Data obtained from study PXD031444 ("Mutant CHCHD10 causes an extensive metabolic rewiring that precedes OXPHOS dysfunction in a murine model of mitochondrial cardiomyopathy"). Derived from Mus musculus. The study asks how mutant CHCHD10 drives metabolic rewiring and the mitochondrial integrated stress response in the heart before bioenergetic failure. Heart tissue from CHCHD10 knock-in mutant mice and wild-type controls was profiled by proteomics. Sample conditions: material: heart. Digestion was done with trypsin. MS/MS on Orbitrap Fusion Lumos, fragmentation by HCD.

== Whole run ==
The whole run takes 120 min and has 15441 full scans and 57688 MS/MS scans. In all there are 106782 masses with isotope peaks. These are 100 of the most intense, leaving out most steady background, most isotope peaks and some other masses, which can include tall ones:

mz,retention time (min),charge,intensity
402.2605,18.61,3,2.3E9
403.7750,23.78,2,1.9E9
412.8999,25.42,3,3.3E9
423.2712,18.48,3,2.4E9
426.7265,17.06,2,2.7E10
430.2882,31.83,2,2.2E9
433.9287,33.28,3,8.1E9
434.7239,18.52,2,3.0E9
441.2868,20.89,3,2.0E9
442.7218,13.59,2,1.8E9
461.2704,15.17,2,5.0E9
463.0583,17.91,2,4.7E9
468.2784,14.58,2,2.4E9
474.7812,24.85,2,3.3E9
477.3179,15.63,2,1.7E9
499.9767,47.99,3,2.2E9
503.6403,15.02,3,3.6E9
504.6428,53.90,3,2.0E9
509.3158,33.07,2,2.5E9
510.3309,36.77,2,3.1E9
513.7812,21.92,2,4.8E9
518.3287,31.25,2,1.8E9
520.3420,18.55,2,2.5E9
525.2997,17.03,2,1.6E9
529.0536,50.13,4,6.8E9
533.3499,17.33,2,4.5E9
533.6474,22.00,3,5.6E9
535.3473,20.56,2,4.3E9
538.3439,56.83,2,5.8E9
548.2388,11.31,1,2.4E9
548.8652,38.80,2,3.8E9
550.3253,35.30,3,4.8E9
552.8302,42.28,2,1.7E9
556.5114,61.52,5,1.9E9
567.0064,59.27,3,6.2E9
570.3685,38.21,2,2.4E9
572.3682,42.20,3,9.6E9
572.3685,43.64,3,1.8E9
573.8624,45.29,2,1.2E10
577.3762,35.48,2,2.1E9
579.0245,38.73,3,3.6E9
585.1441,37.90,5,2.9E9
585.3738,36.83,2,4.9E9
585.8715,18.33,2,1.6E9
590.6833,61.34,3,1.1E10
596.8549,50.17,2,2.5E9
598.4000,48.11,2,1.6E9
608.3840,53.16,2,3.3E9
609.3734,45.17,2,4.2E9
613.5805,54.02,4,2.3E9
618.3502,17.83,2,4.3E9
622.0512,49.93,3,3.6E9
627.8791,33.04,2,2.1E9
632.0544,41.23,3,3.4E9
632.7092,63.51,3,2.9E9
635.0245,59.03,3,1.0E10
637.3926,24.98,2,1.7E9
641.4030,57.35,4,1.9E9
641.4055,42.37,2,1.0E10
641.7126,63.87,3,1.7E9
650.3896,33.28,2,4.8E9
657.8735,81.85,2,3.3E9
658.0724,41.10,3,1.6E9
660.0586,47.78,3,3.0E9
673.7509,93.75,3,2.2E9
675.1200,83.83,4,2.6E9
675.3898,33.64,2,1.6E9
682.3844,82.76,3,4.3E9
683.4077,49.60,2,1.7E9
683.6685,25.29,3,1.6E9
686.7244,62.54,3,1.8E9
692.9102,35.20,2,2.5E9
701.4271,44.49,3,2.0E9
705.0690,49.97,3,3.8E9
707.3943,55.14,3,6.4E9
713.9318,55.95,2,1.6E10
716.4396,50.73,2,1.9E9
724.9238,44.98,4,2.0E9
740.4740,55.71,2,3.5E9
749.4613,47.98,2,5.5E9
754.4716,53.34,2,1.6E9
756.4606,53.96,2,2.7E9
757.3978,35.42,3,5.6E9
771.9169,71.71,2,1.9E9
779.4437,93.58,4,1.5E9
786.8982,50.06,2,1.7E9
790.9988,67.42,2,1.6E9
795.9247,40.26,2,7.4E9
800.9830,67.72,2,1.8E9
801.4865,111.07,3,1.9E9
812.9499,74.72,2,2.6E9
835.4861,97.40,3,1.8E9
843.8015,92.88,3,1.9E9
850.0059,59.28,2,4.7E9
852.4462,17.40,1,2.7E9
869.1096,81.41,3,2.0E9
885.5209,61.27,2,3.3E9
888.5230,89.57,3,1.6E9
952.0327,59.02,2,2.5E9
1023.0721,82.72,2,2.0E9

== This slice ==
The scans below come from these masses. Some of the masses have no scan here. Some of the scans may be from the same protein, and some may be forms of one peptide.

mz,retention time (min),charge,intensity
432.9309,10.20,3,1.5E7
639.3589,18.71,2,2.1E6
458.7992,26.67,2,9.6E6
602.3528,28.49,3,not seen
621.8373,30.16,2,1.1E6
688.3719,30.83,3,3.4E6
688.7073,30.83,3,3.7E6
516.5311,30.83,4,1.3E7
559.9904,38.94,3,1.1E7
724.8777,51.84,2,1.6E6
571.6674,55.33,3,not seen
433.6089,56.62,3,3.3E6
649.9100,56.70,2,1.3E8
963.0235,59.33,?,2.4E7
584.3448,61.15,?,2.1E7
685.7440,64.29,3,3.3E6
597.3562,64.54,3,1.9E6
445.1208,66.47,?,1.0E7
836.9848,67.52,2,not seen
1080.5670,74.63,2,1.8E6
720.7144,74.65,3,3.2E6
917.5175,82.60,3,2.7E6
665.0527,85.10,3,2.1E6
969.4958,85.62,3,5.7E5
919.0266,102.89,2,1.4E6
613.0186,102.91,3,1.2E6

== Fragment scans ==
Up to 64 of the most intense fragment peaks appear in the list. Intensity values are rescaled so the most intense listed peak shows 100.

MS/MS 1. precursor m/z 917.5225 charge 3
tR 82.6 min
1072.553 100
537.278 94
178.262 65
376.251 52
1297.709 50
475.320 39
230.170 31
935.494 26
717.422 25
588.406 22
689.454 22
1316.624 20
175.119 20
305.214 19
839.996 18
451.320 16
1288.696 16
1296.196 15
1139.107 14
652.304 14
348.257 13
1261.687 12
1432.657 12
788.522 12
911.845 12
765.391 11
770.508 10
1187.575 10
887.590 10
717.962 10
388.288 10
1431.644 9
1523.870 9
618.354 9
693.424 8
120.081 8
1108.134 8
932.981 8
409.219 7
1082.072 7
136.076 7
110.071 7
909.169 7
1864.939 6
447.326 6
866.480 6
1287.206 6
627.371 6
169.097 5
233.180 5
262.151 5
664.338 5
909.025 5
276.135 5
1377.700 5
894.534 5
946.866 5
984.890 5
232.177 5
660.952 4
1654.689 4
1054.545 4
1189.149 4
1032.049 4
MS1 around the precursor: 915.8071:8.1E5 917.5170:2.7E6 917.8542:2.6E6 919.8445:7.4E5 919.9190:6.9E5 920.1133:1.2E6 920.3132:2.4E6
Assigned peaks: 110.071 (imm(H)) | 120.081 (imm(F)) | 175.119 (y(1)) | 262.151 (y(2)) | 276.135 (internal-QF) | 305.214 (cleaved tag) | 348.257 (a(1)) | 376.251 (b(1)) | 409.219 (y(3)) | 447.326 (a(2)) | 475.320 (b(2)) | 537.278 (y(4)) | 588.406 (b(3)) | 652.304 (y(5)) | 689.454 (b(4)) | 717.962 (b(8)^2) | 765.391 (y(6)) | 770.508 (b(5)-H2O) | 788.522 (b(5)) | 839.996 (b(10)^2) | 887.590 (b(6)) | 911.845 (prec-NH3^3) | 935.494 (y(8)) | 1054.545 (y(9)-H2O) | 1072.553 (y(9)) | 1082.072 (y(16)^2) | 1187.575 (y(10)) | 1316.624 (y(11)) | 1431.644 (y(12)) | 1432.657 (y(12) 13C)
Possible identities:
* [TMTpro]-AVLTVVK[TMTpro]DEDHGILDQFSR | high, 90%
Protein: PALM2-AKAP2 fusion protein (Pakap, O54931)

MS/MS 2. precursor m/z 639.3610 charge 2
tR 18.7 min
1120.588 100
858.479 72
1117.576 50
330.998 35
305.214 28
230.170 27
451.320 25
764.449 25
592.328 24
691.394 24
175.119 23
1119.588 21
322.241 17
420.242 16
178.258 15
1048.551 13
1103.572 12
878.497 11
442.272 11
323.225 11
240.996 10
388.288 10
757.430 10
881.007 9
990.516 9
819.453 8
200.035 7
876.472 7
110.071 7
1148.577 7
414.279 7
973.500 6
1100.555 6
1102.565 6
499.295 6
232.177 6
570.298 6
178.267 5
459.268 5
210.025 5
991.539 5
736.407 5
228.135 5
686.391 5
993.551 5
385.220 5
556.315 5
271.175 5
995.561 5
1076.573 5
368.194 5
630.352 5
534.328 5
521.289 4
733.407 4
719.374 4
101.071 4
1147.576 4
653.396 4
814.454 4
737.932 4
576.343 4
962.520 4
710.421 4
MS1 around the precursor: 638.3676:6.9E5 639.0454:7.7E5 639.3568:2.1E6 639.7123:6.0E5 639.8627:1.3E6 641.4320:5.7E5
Assigned peaks: 101.071 (imm(Q)) | 175.119 (y(1)) | 271.175 (y(2)-NH3) | 305.214 (cleaved tag) | 385.220 (y(3)-NH3) | 420.242 (b(1)) | 459.268 (y(4)) | 521.289 (b(2)) | 570.298 (y(5)-NH3) | 592.328 (b(3)) | 630.352 (prec-H2O^2) | 686.391 (y(6)) | 691.394 (b(4)) | 757.430 (y(7)) | 819.453 (b(5)) | 858.479 (y(8)) | 876.472 (b(6)) | 962.520 (a(7)) | 990.516 (b(7))
Possible identities:
* [TMTpro]-DTAVQGNIR | very high, 99%
Protein: Peflin (Pef1, Q8BFY6)

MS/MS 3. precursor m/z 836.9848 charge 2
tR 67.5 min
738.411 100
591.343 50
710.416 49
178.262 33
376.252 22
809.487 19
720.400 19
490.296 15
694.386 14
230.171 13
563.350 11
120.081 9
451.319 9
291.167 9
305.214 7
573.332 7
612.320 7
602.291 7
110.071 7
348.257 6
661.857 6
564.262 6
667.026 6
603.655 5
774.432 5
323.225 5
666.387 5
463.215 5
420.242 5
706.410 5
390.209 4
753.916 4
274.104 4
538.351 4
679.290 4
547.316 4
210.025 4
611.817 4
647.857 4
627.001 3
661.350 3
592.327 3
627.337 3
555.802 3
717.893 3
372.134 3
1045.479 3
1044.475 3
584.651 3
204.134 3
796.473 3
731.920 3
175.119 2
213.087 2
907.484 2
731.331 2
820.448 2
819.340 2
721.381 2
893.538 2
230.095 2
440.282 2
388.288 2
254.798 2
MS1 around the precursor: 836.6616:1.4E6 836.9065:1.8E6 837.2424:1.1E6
Assigned peaks: nothing assigned
Possible identities: unidentified

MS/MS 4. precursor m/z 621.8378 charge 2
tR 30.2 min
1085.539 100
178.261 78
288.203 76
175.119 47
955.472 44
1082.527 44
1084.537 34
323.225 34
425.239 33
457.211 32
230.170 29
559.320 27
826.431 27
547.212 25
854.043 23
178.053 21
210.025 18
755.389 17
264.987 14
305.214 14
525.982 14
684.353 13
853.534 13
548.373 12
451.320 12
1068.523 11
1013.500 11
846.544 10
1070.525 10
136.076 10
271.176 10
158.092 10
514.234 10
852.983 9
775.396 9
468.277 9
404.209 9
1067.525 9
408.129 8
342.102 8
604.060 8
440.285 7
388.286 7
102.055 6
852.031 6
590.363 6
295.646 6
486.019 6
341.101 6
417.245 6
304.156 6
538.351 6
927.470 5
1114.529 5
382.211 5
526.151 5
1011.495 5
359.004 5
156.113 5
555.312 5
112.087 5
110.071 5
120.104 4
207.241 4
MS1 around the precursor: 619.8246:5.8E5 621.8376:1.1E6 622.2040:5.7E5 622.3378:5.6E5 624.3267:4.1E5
Assigned peaks: 102.055 (imm(E)) | 112.087 (imm(R-NH3)) | 136.076 (imm(Y)) | 158.092 (y(1)-NH3) | 175.119 (y(1)) | 271.176 (y(2)-NH3) | 288.203 (y(2)) | 305.214 (cleaved tag) | 417.245 (y(3)) | 440.285 (a(1)) | 468.277 (b(1)) | 555.312 (b(2)) | 559.320 (y(5)) | 684.353 (b(3)) | 755.389 (b(4)) | 775.396 (y(7)) | 826.431 (b(5)) | 927.470 (a(6)) | 955.472 (b(6))
Possible identities:
* [TMTpro]-YSEAAELR | very high, 99%
Protein: PALM2-AKAP2 fusion protein (Pakap, O54931)

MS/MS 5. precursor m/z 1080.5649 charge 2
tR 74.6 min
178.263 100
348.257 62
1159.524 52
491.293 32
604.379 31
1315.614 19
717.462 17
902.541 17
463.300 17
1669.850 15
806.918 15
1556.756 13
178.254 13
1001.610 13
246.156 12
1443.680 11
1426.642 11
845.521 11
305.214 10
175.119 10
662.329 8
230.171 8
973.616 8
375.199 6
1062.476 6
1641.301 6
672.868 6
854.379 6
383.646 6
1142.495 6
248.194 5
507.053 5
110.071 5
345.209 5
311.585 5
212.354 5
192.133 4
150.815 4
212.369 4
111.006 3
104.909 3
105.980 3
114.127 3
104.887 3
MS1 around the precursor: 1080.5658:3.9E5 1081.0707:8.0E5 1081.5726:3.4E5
Assigned peaks: 175.119 (y(1)) | 246.156 (y(2)) | 305.214 (cleaved tag) | 375.199 (y(3)) | 463.300 (a(1)) | 491.293 (b(1)) | 604.379 (b(2)) | 717.462 (b(3)) | 845.521 (b(4)) | 902.541 (b(5)) | 973.616 (a(6)) | 1001.610 (b(6)) | 1062.476 (y(10)) | 1142.495 (y(11)-NH3) | 1159.524 (y(11)) | 1315.614 (y(13)) | 1426.642 (y(14)-NH3) | 1443.680 (y(14)) | 1556.756 (y(15)) | 1669.850 (y(16))
Possible identities:
* [TMTpro]-WLLQGVPAGTAEEEEAR | very high, 99%
Protein: PALM2-AKAP2 fusion protein (Pakap, O54931)

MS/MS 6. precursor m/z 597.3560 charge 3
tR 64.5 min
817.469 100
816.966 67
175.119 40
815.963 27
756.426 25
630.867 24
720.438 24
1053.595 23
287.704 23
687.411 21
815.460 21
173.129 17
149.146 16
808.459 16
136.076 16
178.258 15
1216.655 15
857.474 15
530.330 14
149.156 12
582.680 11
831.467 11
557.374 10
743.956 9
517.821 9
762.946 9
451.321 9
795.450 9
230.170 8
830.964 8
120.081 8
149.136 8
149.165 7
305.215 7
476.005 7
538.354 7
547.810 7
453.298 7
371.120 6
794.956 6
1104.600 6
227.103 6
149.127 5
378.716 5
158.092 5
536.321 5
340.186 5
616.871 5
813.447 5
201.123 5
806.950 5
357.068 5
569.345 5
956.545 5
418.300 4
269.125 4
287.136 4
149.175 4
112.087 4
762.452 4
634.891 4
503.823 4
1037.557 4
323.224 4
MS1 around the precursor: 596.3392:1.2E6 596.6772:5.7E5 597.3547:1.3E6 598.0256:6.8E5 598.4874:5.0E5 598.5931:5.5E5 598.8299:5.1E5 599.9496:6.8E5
Assigned peaks: 112.087 (imm(R-NH3)) | 136.076 (imm(Y)) | 158.092 (y(1)-NH3) | 175.119 (y(1)) | 287.136 (y(2)-NH3) | 287.704 (b(2)^2) | 305.215 (cleaved tag) | 340.186 (internal-PEL) | 378.716 (y(6)^2) | 418.300 (b(1)) | 517.821 (b(6)^2) | 530.330 (y(4)) | 557.374 (b(2)-NH3) | 630.867 (b(8)^2) | 687.411 (b(9)^2) | 720.438 (b(3)-NH3) | 743.956 (b(10)^2) | 756.426 (y(6)) | 857.474 (y(7)) | 956.545 (y(8)) | 1053.595 (y(9)) | 1216.655 (y(10))
Possible identities:
* [TMTpro]-LRYPVTPELLER | very high, 99%
Protein: 1-phosphatidylinositol 4,5-bisphosphate phosphodiesterase gamma-2 (Plcg2, Q8CIH5)

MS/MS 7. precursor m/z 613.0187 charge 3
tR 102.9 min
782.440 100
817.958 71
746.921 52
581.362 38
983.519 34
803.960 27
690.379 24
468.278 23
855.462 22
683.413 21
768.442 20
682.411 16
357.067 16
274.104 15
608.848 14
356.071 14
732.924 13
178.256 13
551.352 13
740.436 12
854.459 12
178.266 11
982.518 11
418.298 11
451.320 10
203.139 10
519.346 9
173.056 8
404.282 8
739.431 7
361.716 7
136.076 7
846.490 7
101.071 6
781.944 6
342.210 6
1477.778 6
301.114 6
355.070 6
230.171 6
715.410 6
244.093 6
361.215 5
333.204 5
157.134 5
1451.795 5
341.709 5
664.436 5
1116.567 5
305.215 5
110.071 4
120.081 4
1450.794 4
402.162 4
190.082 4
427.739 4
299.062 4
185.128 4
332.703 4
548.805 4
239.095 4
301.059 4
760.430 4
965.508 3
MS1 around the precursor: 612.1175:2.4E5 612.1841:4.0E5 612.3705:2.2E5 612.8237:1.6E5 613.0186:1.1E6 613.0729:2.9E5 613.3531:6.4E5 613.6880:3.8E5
Assigned peaks: 136.076 (imm(Y)) | 185.128 (y(2)-H2O) | 203.139 (y(2)) | 305.215 (cleaved tag) | 418.298 (b(1)) | 519.346 (b(2)) | 608.848 (b(8)^2) | 690.379 (b(9)^2) | 746.921 (b(10)^2) | 782.440 (b(11)^2) | 817.958 (b(12)^2) | 846.490 (b(5))
Possible identities:
* [TMTpro]-LTPTEVRDYLAAIA | very high, 99%
Protein: Proteasome subunit alpha type-2 (Psma2, P49722)

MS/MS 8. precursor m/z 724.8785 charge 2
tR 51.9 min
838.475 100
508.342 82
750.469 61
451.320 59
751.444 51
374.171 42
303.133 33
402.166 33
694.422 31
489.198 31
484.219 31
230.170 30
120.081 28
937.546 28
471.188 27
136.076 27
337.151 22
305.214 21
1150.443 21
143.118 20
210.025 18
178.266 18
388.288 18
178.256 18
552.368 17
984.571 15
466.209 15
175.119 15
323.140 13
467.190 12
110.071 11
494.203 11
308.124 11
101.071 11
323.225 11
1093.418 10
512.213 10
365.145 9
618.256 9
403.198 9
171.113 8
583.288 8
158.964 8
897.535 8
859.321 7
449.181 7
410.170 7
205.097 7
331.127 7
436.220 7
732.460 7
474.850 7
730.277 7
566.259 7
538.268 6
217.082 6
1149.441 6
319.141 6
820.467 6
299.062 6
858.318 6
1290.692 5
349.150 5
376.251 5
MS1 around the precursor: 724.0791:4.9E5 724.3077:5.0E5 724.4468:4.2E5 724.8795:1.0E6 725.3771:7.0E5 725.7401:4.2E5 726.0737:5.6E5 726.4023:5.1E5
Assigned peaks: 120.081 (imm(F)) | 136.076 (imm(Y)) | 205.097 (b(2)) | 305.214 (cleaved tag) | 308.124 (internal-SGY) | 349.150 (b(4)) | 365.145 (internal-GSGY) | 451.320 (y(1)) | 484.219 (a(5)) | 494.203 (b(5)-H2O) | 508.342 (y(2)) | 512.213 (b(5)) | 694.422 (y(3)) | 751.444 (y(4)) | 820.467 (y(5)-H2O) | 838.475 (y(5)) | 937.546 (y(6))
Possible identities:
* FGSGYVSGWGK[TMTpro] | very high, 99%
Protein: Coagulation factor IX (F9, P16294)

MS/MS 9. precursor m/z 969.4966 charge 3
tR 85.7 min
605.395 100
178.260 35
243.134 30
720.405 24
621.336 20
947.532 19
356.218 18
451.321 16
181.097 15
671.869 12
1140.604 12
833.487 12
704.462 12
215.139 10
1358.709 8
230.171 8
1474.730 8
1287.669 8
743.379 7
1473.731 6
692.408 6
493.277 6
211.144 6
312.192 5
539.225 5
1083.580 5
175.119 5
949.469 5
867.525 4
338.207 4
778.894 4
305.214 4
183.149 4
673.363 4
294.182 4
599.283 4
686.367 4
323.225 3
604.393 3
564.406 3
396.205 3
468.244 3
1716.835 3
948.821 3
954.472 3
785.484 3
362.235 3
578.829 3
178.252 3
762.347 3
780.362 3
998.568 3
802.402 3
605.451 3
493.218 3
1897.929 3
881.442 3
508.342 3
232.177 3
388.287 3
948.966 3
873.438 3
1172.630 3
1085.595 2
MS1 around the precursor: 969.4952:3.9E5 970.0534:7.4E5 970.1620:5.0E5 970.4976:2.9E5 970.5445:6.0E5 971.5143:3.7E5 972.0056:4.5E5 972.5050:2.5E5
Assigned peaks: nothing assigned
Possible identities: no peptide assigned

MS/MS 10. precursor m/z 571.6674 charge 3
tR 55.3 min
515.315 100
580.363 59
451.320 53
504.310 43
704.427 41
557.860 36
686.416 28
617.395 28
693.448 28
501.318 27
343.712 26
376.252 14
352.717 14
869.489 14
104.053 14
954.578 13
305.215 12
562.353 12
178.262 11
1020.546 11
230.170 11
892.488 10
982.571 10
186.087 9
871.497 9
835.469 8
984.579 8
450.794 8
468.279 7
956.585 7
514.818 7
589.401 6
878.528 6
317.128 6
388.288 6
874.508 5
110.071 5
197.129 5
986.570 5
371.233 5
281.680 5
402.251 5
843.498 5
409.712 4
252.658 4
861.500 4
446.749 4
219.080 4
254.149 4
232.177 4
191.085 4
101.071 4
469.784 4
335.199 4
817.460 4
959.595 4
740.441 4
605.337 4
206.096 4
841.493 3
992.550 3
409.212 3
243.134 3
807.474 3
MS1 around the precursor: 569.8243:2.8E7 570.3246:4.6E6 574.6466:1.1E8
Assigned peaks: 101.071 (imm(Q)) | 104.053 (imm(M)) | 186.087 (internal-GQ) | 191.085 (internal-SM-CO) | 219.080 (internal-SM) | 243.134 (internal-LE) | 281.680 (y(2)-H2O^2) | 305.215 (cleaved tag) | 317.128 (internal-MGQ) | 376.252 (b(1)) | 402.251 (y(4)-H2O^2) | 451.320 (y(1)) | 504.310 (b(2)) | 562.353 (y(2)-H2O) | 580.363 (y(2)) | 589.401 (a(3)) | 617.395 (b(3)) | 686.416 (b(4)-H2O) | 693.448 (y(3)) | 704.427 (b(4)) | 807.474 (a(5)) | 817.460 (b(5)-H2O) | 835.469 (b(5)) | 861.500 (y(5)-NH3) | 878.528 (y(5)) | 892.488 (b(6)) | 992.550 (y(6)-NH3) | 1020.546 (b(7))
Possible identities:
* [TMTpro]-AQISMGQLEK[TMTpro] | very high, 99%
Protein: Carbonic anhydrase 14 (Ca14, Q9WVT6)

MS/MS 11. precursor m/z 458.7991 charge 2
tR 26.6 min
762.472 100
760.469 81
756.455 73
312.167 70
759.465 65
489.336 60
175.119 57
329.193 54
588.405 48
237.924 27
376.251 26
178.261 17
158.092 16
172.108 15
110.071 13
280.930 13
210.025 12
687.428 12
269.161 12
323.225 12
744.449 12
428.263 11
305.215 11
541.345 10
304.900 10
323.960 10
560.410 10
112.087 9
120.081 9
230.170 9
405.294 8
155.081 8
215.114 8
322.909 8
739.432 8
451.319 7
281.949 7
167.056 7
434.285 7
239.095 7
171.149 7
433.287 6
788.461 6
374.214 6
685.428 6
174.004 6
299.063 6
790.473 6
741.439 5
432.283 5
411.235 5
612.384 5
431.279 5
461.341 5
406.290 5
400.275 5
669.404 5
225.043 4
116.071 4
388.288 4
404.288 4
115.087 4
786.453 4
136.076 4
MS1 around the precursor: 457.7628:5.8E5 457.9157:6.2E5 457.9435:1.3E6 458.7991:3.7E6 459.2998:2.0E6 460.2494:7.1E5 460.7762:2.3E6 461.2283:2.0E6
Assigned peaks: nothing assigned
Possible identities: unidentified

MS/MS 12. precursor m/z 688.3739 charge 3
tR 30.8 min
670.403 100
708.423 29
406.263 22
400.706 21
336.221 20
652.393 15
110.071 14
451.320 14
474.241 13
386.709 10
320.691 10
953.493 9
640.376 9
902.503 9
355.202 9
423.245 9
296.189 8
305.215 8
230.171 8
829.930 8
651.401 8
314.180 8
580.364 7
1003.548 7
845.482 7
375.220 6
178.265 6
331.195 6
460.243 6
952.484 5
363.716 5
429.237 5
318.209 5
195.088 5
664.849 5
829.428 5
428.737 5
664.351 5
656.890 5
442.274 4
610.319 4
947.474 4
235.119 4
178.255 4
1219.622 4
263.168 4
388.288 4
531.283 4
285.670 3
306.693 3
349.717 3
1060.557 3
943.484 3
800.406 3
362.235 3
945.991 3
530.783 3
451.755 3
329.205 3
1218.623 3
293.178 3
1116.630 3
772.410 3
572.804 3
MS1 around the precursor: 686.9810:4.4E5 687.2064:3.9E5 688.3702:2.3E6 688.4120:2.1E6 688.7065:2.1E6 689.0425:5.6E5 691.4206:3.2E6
Assigned peaks: 110.071 (imm(H)) | 305.215 (cleaved tag) | 320.691 (b(3)^2) | 400.706 (b(4)^2) | 406.263 (b(1)) | 423.245 (y(5)^2) | 451.320 (y(1)) | 451.755 (y(6)^2) | 474.241 (b(5)^2) | 530.783 (b(6)^2) | 531.283 (b(6)^2 13C) | 580.364 (y(2)) | 640.376 (b(3)) | 651.401 (y(3)) | 708.423 (y(4)) | 772.410 (a(4)) | 800.406 (b(4)) | 829.428 (y(12)^2) | 829.930 (y(12)^2 13C) | 845.482 (y(5)) | 902.503 (y(6)) | 947.474 (b(5)) | 1003.548 (y(7)) | 1060.557 (b(6)) | 1116.630 (y(8)) | 1218.623 (b(8)) | 1219.622 (b(8) 13C)
Possible identities:
* [TMTpro]-TPHC[Carbamidomethyl]FLTGHGAEK[TMTpro] | very high, 99%
Protein: Isoaspartyl peptidase/L-asparaginase (Asrgl1, Q8C0M9)

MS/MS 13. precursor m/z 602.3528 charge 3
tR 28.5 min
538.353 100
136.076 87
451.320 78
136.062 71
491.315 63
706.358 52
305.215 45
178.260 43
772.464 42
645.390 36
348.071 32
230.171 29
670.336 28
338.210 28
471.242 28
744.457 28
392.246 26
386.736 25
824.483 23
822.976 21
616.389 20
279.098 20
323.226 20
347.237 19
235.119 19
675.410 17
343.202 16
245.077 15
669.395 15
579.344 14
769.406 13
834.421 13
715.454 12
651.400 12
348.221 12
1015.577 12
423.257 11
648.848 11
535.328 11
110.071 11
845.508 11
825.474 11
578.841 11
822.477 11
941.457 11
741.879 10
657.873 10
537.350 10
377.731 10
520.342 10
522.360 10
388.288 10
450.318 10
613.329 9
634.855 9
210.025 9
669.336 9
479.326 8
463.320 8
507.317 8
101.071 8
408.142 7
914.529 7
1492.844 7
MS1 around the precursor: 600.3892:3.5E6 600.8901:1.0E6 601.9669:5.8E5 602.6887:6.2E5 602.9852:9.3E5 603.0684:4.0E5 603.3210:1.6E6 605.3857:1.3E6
Assigned peaks: 110.071 (imm(H)) | 305.215 (cleaved tag) | 338.210 (y(3)^2) | 377.731 (y(4)-H2O^2) | 386.736 (y(4)^2) | 392.246 (b(1)) | 451.320 (y(1)) | 463.320 (a(2)) | 491.315 (b(2)) | 520.342 (y(2)-H2O) | 538.353 (y(2)) | 645.390 (b(4)) | 657.873 (y(10)^2) | 675.410 (y(3)) | 744.457 (b(5)) | 772.464 (y(4)) | 845.508 (b(6)) | 914.529 (b(7)-H2O) | 1015.577 (b(8)-H2O)
Possible identities:
* [TMTpro]-SVPGVTSTPHSK[TMTpro] | very high, 99%
Protein: PALM2-AKAP2 fusion protein (Pakap, O54931)

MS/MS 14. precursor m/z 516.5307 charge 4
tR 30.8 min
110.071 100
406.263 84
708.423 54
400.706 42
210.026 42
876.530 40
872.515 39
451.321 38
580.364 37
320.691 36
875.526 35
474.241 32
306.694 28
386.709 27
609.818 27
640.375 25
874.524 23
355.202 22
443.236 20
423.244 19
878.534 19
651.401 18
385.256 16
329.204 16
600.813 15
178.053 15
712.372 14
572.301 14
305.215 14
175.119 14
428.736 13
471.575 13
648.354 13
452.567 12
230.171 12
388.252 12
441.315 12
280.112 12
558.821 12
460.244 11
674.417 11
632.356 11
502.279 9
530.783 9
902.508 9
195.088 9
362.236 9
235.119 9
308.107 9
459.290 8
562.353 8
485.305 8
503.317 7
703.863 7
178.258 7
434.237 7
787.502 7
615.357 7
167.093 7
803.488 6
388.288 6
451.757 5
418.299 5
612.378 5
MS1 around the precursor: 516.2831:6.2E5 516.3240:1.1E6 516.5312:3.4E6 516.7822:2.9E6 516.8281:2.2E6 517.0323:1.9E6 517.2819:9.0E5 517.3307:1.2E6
The same neutral mass as scan 12, at another charge and at about the same time. Shared peaks include scan 12's b(6)^2, y(1), y(2), y(3), y(4), y(5)^2, y(6) and y(6)^2.
Assigned peaks: 110.071 (imm(H)) | 167.093 (internal-GH-CO) | 195.088 (internal-GH) | 235.119 (internal-PH) | 280.112 (internal-C[Carbamidomethyl]F-CO) | 305.215 (cleaved tag) | 308.107 (internal-C[Carbamidomethyl]F) | 320.691 (b(3)^2) | 400.706 (b(4)^2) | 406.263 (b(1)) | 423.244 (y(5)^2) | 451.321 (y(1)) | 451.757 (y(6)^2) | 452.567 (b(9)^3) | 471.575 (b(10)^3) | 474.241 (b(5)^2) | 485.305 (b(2)-H2O) | 502.279 (y(7)^2) | 503.317 (b(2)) | 530.783 (b(6)^2) | 558.821 (y(8)^2) | 562.353 (y(2)-H2O) | 572.301 (b(7)-H2O^2) | 580.364 (y(2)) | 600.813 (b(8)-H2O^2) | 609.818 (b(8)^2) | 612.378 (a(3)) | 632.356 (y(9)^2) | 640.375 (b(3)) | 651.401 (y(3)) | 703.863 (y(10)-NH3^2) | 708.423 (y(4)) | 712.372 (y(10)^2) | 902.508 (y(6))
Possible identities:
* [TMTpro]-TPHC[Carbamidomethyl]FLTGHGAEK[TMTpro] | very high, 99%
Protein: Isoaspartyl peptidase/L-asparaginase (Asrgl1, Q8C0M9)

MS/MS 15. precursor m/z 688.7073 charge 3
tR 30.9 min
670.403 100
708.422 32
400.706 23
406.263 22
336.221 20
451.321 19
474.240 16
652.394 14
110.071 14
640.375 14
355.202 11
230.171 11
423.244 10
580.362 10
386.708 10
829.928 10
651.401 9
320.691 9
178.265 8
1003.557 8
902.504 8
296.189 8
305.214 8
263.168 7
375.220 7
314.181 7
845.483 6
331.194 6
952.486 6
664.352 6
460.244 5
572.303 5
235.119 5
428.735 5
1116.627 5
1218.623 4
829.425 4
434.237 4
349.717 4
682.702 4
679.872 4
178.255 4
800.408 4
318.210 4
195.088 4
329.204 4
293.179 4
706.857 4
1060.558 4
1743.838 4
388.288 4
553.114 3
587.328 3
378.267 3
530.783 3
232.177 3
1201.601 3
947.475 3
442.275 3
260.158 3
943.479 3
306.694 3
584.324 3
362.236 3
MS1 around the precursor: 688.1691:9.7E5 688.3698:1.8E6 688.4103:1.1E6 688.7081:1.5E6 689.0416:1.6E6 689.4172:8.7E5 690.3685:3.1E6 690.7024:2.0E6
Assigned peaks: 110.071 (imm(H)) | 195.088 (internal-GH) | 235.119 (internal-PH) | 305.214 (cleaved tag) | 320.691 (b(3)^2) | 378.267 (a(1)) | 400.706 (b(4)^2) | 406.263 (b(1)) | 423.244 (y(5)^2) | 451.321 (y(1)) | 474.240 (b(5)^2) | 530.783 (b(6)^2) | 572.303 (b(7)-H2O^2) | 580.362 (y(2)) | 640.375 (b(3)) | 651.401 (y(3)) | 682.702 (prec-NH3^3) | 706.857 (b(10)^2) | 708.422 (y(4)) | 800.408 (b(4)) | 829.425 (y(12)^2) | 829.928 (y(12)^2 13C) | 845.483 (y(5)) | 902.504 (y(6)) | 947.475 (b(5)) | 1003.557 (y(7)) | 1060.558 (b(6)) | 1116.627 (y(8)) | 1218.623 (b(8))
Possible identities:
* [TMTpro]-TPHC[Carbamidomethyl]FLTGHGAEK[TMTpro] isolated at M+1 | very high, 99%
Protein: Isoaspartyl peptidase/L-asparaginase (Asrgl1, Q8C0M9)

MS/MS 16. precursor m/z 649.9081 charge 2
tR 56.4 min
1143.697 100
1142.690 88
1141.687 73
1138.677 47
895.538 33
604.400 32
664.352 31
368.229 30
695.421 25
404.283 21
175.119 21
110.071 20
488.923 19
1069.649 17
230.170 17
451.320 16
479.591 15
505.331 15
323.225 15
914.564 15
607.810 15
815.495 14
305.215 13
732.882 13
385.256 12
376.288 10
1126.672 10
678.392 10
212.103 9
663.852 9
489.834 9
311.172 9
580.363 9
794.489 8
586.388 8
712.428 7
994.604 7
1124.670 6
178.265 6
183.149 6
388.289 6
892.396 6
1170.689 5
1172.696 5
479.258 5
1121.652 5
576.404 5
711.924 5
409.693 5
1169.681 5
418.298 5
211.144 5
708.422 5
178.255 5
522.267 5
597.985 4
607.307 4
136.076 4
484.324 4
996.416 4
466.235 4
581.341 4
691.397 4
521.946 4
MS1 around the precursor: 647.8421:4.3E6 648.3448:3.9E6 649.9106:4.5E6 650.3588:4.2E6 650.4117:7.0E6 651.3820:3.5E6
Assigned peaks: 175.119 (y(1)) | 305.215 (cleaved tag) | 311.172 (internal-VPN) | 368.229 (y(3)-NH3) | 376.288 (a(1)) | 385.256 (y(3)) | 404.283 (b(1)) | 484.324 (y(4)) | 505.331 (b(2)) | 576.404 (a(3)) | 581.341 (y(5)-NH3) | 586.388 (b(3)-H2O) | 604.400 (b(3)) | 678.392 (y(6)-NH3) | 695.421 (y(6)) | 794.489 (y(7)) | 815.495 (b(5)) | 895.538 (y(8)) | 914.564 (b(6))
Possible identities:
* [TMTpro]-VTVPNVPIR | very high, 99%
Protein: Adiponectin (Adipoq, Q60994)

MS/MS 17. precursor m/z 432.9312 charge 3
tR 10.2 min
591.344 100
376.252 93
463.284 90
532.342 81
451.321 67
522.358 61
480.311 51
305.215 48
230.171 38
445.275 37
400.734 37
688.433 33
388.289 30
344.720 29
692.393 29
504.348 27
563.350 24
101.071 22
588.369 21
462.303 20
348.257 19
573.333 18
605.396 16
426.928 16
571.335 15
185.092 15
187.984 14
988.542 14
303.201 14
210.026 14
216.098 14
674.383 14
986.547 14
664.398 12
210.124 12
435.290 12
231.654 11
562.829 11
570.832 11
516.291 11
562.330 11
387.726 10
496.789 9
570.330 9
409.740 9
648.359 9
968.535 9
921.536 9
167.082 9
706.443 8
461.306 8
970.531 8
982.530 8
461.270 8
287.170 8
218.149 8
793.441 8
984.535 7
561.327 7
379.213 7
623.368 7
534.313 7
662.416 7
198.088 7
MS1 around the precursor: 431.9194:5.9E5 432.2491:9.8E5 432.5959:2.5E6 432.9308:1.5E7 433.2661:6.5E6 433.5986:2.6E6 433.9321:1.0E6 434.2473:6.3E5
Assigned peaks: 305.215 (cleaved tag) | 344.720 (y(4)-H2O^2) | 348.257 (a(1)) | 376.252 (b(1)) | 426.928 (prec-H2O^3) | 451.321 (y(1)) | 461.270 (y(6)^2) | 462.303 (a(2)) | 504.348 (y(2)-H2O) | 522.358 (y(2)) | 563.350 (a(3)) | 573.333 (b(3)-H2O) | 591.344 (b(3)) | 688.433 (y(4)-H2O) | 706.443 (y(4)) | 921.536 (y(6))
Possible identities:
* [TMTpro]-ANTPSAK[TMTpro] | moderate, 80%
Protein: Frizzled-6 (Fzd6, Q61089), if the peptide is right

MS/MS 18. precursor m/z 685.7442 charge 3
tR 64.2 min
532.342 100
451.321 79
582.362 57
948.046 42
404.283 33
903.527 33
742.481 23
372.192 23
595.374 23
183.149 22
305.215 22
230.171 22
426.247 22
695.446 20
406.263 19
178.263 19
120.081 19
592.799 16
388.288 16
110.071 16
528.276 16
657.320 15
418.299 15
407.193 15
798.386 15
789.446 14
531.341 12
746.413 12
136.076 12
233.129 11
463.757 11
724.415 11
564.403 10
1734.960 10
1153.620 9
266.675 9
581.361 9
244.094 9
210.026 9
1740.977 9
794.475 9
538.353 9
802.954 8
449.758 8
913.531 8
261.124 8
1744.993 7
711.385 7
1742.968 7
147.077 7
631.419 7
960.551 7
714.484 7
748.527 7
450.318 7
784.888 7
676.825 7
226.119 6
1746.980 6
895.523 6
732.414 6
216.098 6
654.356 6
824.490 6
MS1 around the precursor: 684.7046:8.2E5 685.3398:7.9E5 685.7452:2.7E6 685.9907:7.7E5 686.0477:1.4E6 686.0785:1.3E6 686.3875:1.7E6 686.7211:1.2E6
Assigned peaks: 305.215 (cleaved tag) | 418.299 (b(1)) | 451.321 (y(1)) | 564.403 (y(2)) | 654.356 (b(8)^2) | 746.413 (b(10)^2) | 748.527 (y(4)) | 802.954 (b(11)^2)
Possible identities:
* [TMTpro]-IC[Carbamidomethyl]TTLREEALIK[TMTpro] | high, 90%
Protein: Pentatricopeptide repeat-containing protein 2, mitochondrial (Ptcd2, Q8R3K3)

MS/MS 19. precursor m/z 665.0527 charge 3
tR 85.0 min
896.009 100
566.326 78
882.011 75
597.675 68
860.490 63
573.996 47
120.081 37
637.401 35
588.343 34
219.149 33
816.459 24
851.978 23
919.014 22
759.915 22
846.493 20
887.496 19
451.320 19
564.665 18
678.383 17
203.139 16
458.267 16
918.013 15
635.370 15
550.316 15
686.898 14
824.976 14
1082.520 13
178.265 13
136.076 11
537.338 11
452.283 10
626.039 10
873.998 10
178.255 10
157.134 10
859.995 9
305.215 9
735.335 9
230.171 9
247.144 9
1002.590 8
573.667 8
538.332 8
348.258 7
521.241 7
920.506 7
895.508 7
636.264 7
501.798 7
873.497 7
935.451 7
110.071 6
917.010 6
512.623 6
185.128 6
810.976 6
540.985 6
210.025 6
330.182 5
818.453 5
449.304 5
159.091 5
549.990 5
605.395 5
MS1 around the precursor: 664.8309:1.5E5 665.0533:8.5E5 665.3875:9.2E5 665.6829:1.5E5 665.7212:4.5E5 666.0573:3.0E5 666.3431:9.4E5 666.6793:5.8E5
Against scan 7, the neutral mass is about 156.10 Da heavier. The peaks in common include scan 7's y(2). Moved by the same mass, divided by the ion's charge: scan 7's b(5) to 1002.590 (b(6) here), b(8)^2 to 686.898 (b(9)^2 here), b(10)^2 to 824.976 (b(11)^2 here), b(11)^2 to 860.490 (b(12)^2 here), b(12)^2 to 896.009 (b(13)^2 here).
Assigned peaks: 136.076 (imm(Y)) | 185.128 (y(2)-H2O) | 203.139 (y(2)) | 305.215 (cleaved tag) | 501.798 (b(6)^2) | 678.383 (b(9)-NH3^2) | 686.898 (b(9)^2) | 759.915 (b(10)-NH3^2) | 816.459 (b(11)-NH3^2) | 824.976 (b(11)^2) | 851.978 (b(12)-NH3^2) | 860.490 (b(12)^2) | 887.496 (b(13)-NH3^2) | 896.009 (b(13)^2) | 1002.590 (b(6))
Possible identities:
* [TMTpro]-RLTPTEVRDYLAAIA | high, 90%
Protein: Proteasome subunit alpha type-2 (Psma2, P49722)

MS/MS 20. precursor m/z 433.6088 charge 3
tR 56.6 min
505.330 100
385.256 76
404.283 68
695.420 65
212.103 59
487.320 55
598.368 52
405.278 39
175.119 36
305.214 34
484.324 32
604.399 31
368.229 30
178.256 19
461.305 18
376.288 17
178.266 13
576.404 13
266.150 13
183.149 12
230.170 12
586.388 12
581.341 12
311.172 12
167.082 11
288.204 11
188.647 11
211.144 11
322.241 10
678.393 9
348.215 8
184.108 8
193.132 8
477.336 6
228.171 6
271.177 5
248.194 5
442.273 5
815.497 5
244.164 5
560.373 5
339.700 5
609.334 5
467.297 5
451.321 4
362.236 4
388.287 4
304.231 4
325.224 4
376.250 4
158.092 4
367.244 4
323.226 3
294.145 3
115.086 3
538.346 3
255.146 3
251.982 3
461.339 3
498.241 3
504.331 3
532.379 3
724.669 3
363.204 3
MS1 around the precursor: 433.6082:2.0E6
The same neutral mass as scan 16, at another charge and at about the same time. The peaks in common include scan 16's b(1), b(2), b(3), b(5), y(1), y(3), y(4) and y(6).
Assigned peaks: 158.092 (y(1)-NH3) | 175.119 (y(1)) | 183.149 (internal-PI-CO) | 184.108 (internal-PN-CO) | 193.132 (y(3)^2) | 211.144 (internal-PI) | 212.103 (internal-PN) | 271.177 (y(2)-NH3) | 288.204 (y(2)) | 305.214 (cleaved tag) | 311.172 (internal-VPN) | 339.700 (y(6)-NH3^2) | 348.215 (y(6)^2) | 367.244 (y(3)-H2O) | 368.229 (y(3)-NH3) | 376.288 (a(1)) | 385.256 (y(3)) | 404.283 (b(1)) | 467.297 (y(4)-NH3) | 477.336 (a(2)) | 484.324 (y(4)) | 487.320 (b(2)-H2O) | 505.330 (b(2)) | 576.404 (a(3)) | 581.341 (y(5)-NH3) | 586.388 (b(3)-H2O) | 598.368 (y(5)) | 604.399 (b(3)) | 678.393 (y(6)-NH3) | 695.420 (y(6)) | 815.497 (b(5))
Possible identities:
* [TMTpro]-VTVPNVPIR | very high, 99%
Protein: Adiponectin (Adipoq, Q60994)

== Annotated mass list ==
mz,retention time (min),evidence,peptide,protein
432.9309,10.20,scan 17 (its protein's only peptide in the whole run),[TMTpro]-ANTPSAK[TMTpro] (uncertain),"Fzd6, if the peptide is right (rests on one peptide)"
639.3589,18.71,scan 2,[TMTpro]-DTAVQGNIR,Pef1
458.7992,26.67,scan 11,unknown,-
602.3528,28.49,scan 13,[TMTpro]-SVPGVTSTPHSK[TMTpro],Pakap
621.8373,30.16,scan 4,[TMTpro]-YSEAAELR,Pakap
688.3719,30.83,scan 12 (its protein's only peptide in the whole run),[TMTpro]-TPHC[Carbamidomethyl]FLTGHGAEK[TMTpro],Asrgl1 (rests on one peptide)
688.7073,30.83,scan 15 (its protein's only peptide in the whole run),[TMTpro]-TPHC[Carbamidomethyl]FLTGHGAEK[TMTpro] isolated at M+1,Asrgl1 (rests on one peptide)
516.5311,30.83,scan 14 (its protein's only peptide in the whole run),[TMTpro]-TPHC[Carbamidomethyl]FLTGHGAEK[TMTpro],Asrgl1 (rests on one peptide)
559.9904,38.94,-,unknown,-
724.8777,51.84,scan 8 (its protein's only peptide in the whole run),FGSGYVSGWGK[TMTpro],F9 (rests on one peptide)
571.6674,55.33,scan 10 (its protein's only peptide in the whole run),[TMTpro]-AQISMGQLEK[TMTpro],Ca14 (rests on one peptide)
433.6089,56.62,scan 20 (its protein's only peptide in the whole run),[TMTpro]-VTVPNVPIR,Adipoq (rests on one peptide)
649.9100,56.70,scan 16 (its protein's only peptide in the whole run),[TMTpro]-VTVPNVPIR,Adipoq (rests on one peptide)
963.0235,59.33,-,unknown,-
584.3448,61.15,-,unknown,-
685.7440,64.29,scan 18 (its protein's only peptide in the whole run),[TMTpro]-IC[Carbamidomethyl]TTLREEALIK[TMTpro],Ptcd2 (rests on one peptide)
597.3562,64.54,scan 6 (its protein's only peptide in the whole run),[TMTpro]-LRYPVTPELLER,Plcg2 (rests on one peptide)
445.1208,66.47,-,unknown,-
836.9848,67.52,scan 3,unknown,-
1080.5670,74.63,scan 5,[TMTpro]-WLLQGVPAGTAEEEEAR,Pakap
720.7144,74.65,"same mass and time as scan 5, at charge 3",[TMTpro]-WLLQGVPAGTAEEEEAR,Pakap
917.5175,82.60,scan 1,[TMTpro]-AVLTVVK[TMTpro]DEDHGILDQFSR,Pakap
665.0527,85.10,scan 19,[TMTpro]-RLTPTEVRDYLAAIA,Psma2
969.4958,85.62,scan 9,unknown,-
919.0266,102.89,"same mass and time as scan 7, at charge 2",[TMTpro]-LTPTEVRDYLAAIA,Psma2
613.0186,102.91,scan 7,[TMTpro]-LTPTEVRDYLAAIA,Psma2

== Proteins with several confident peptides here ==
- Scans 1, 4, 5 and 13: 4 peptides of PALM2-AKAP2 fusion protein (Pakap, O54931). These scans cover residues 50-66, 208-219, 659-677 and 900-907 of its 1089 residues.
- Scans 7 and 19: 2 peptides of Proteasome subunit alpha type-2 (Psma2, P49722). These scans cover residues 220-234 of its 234 residues.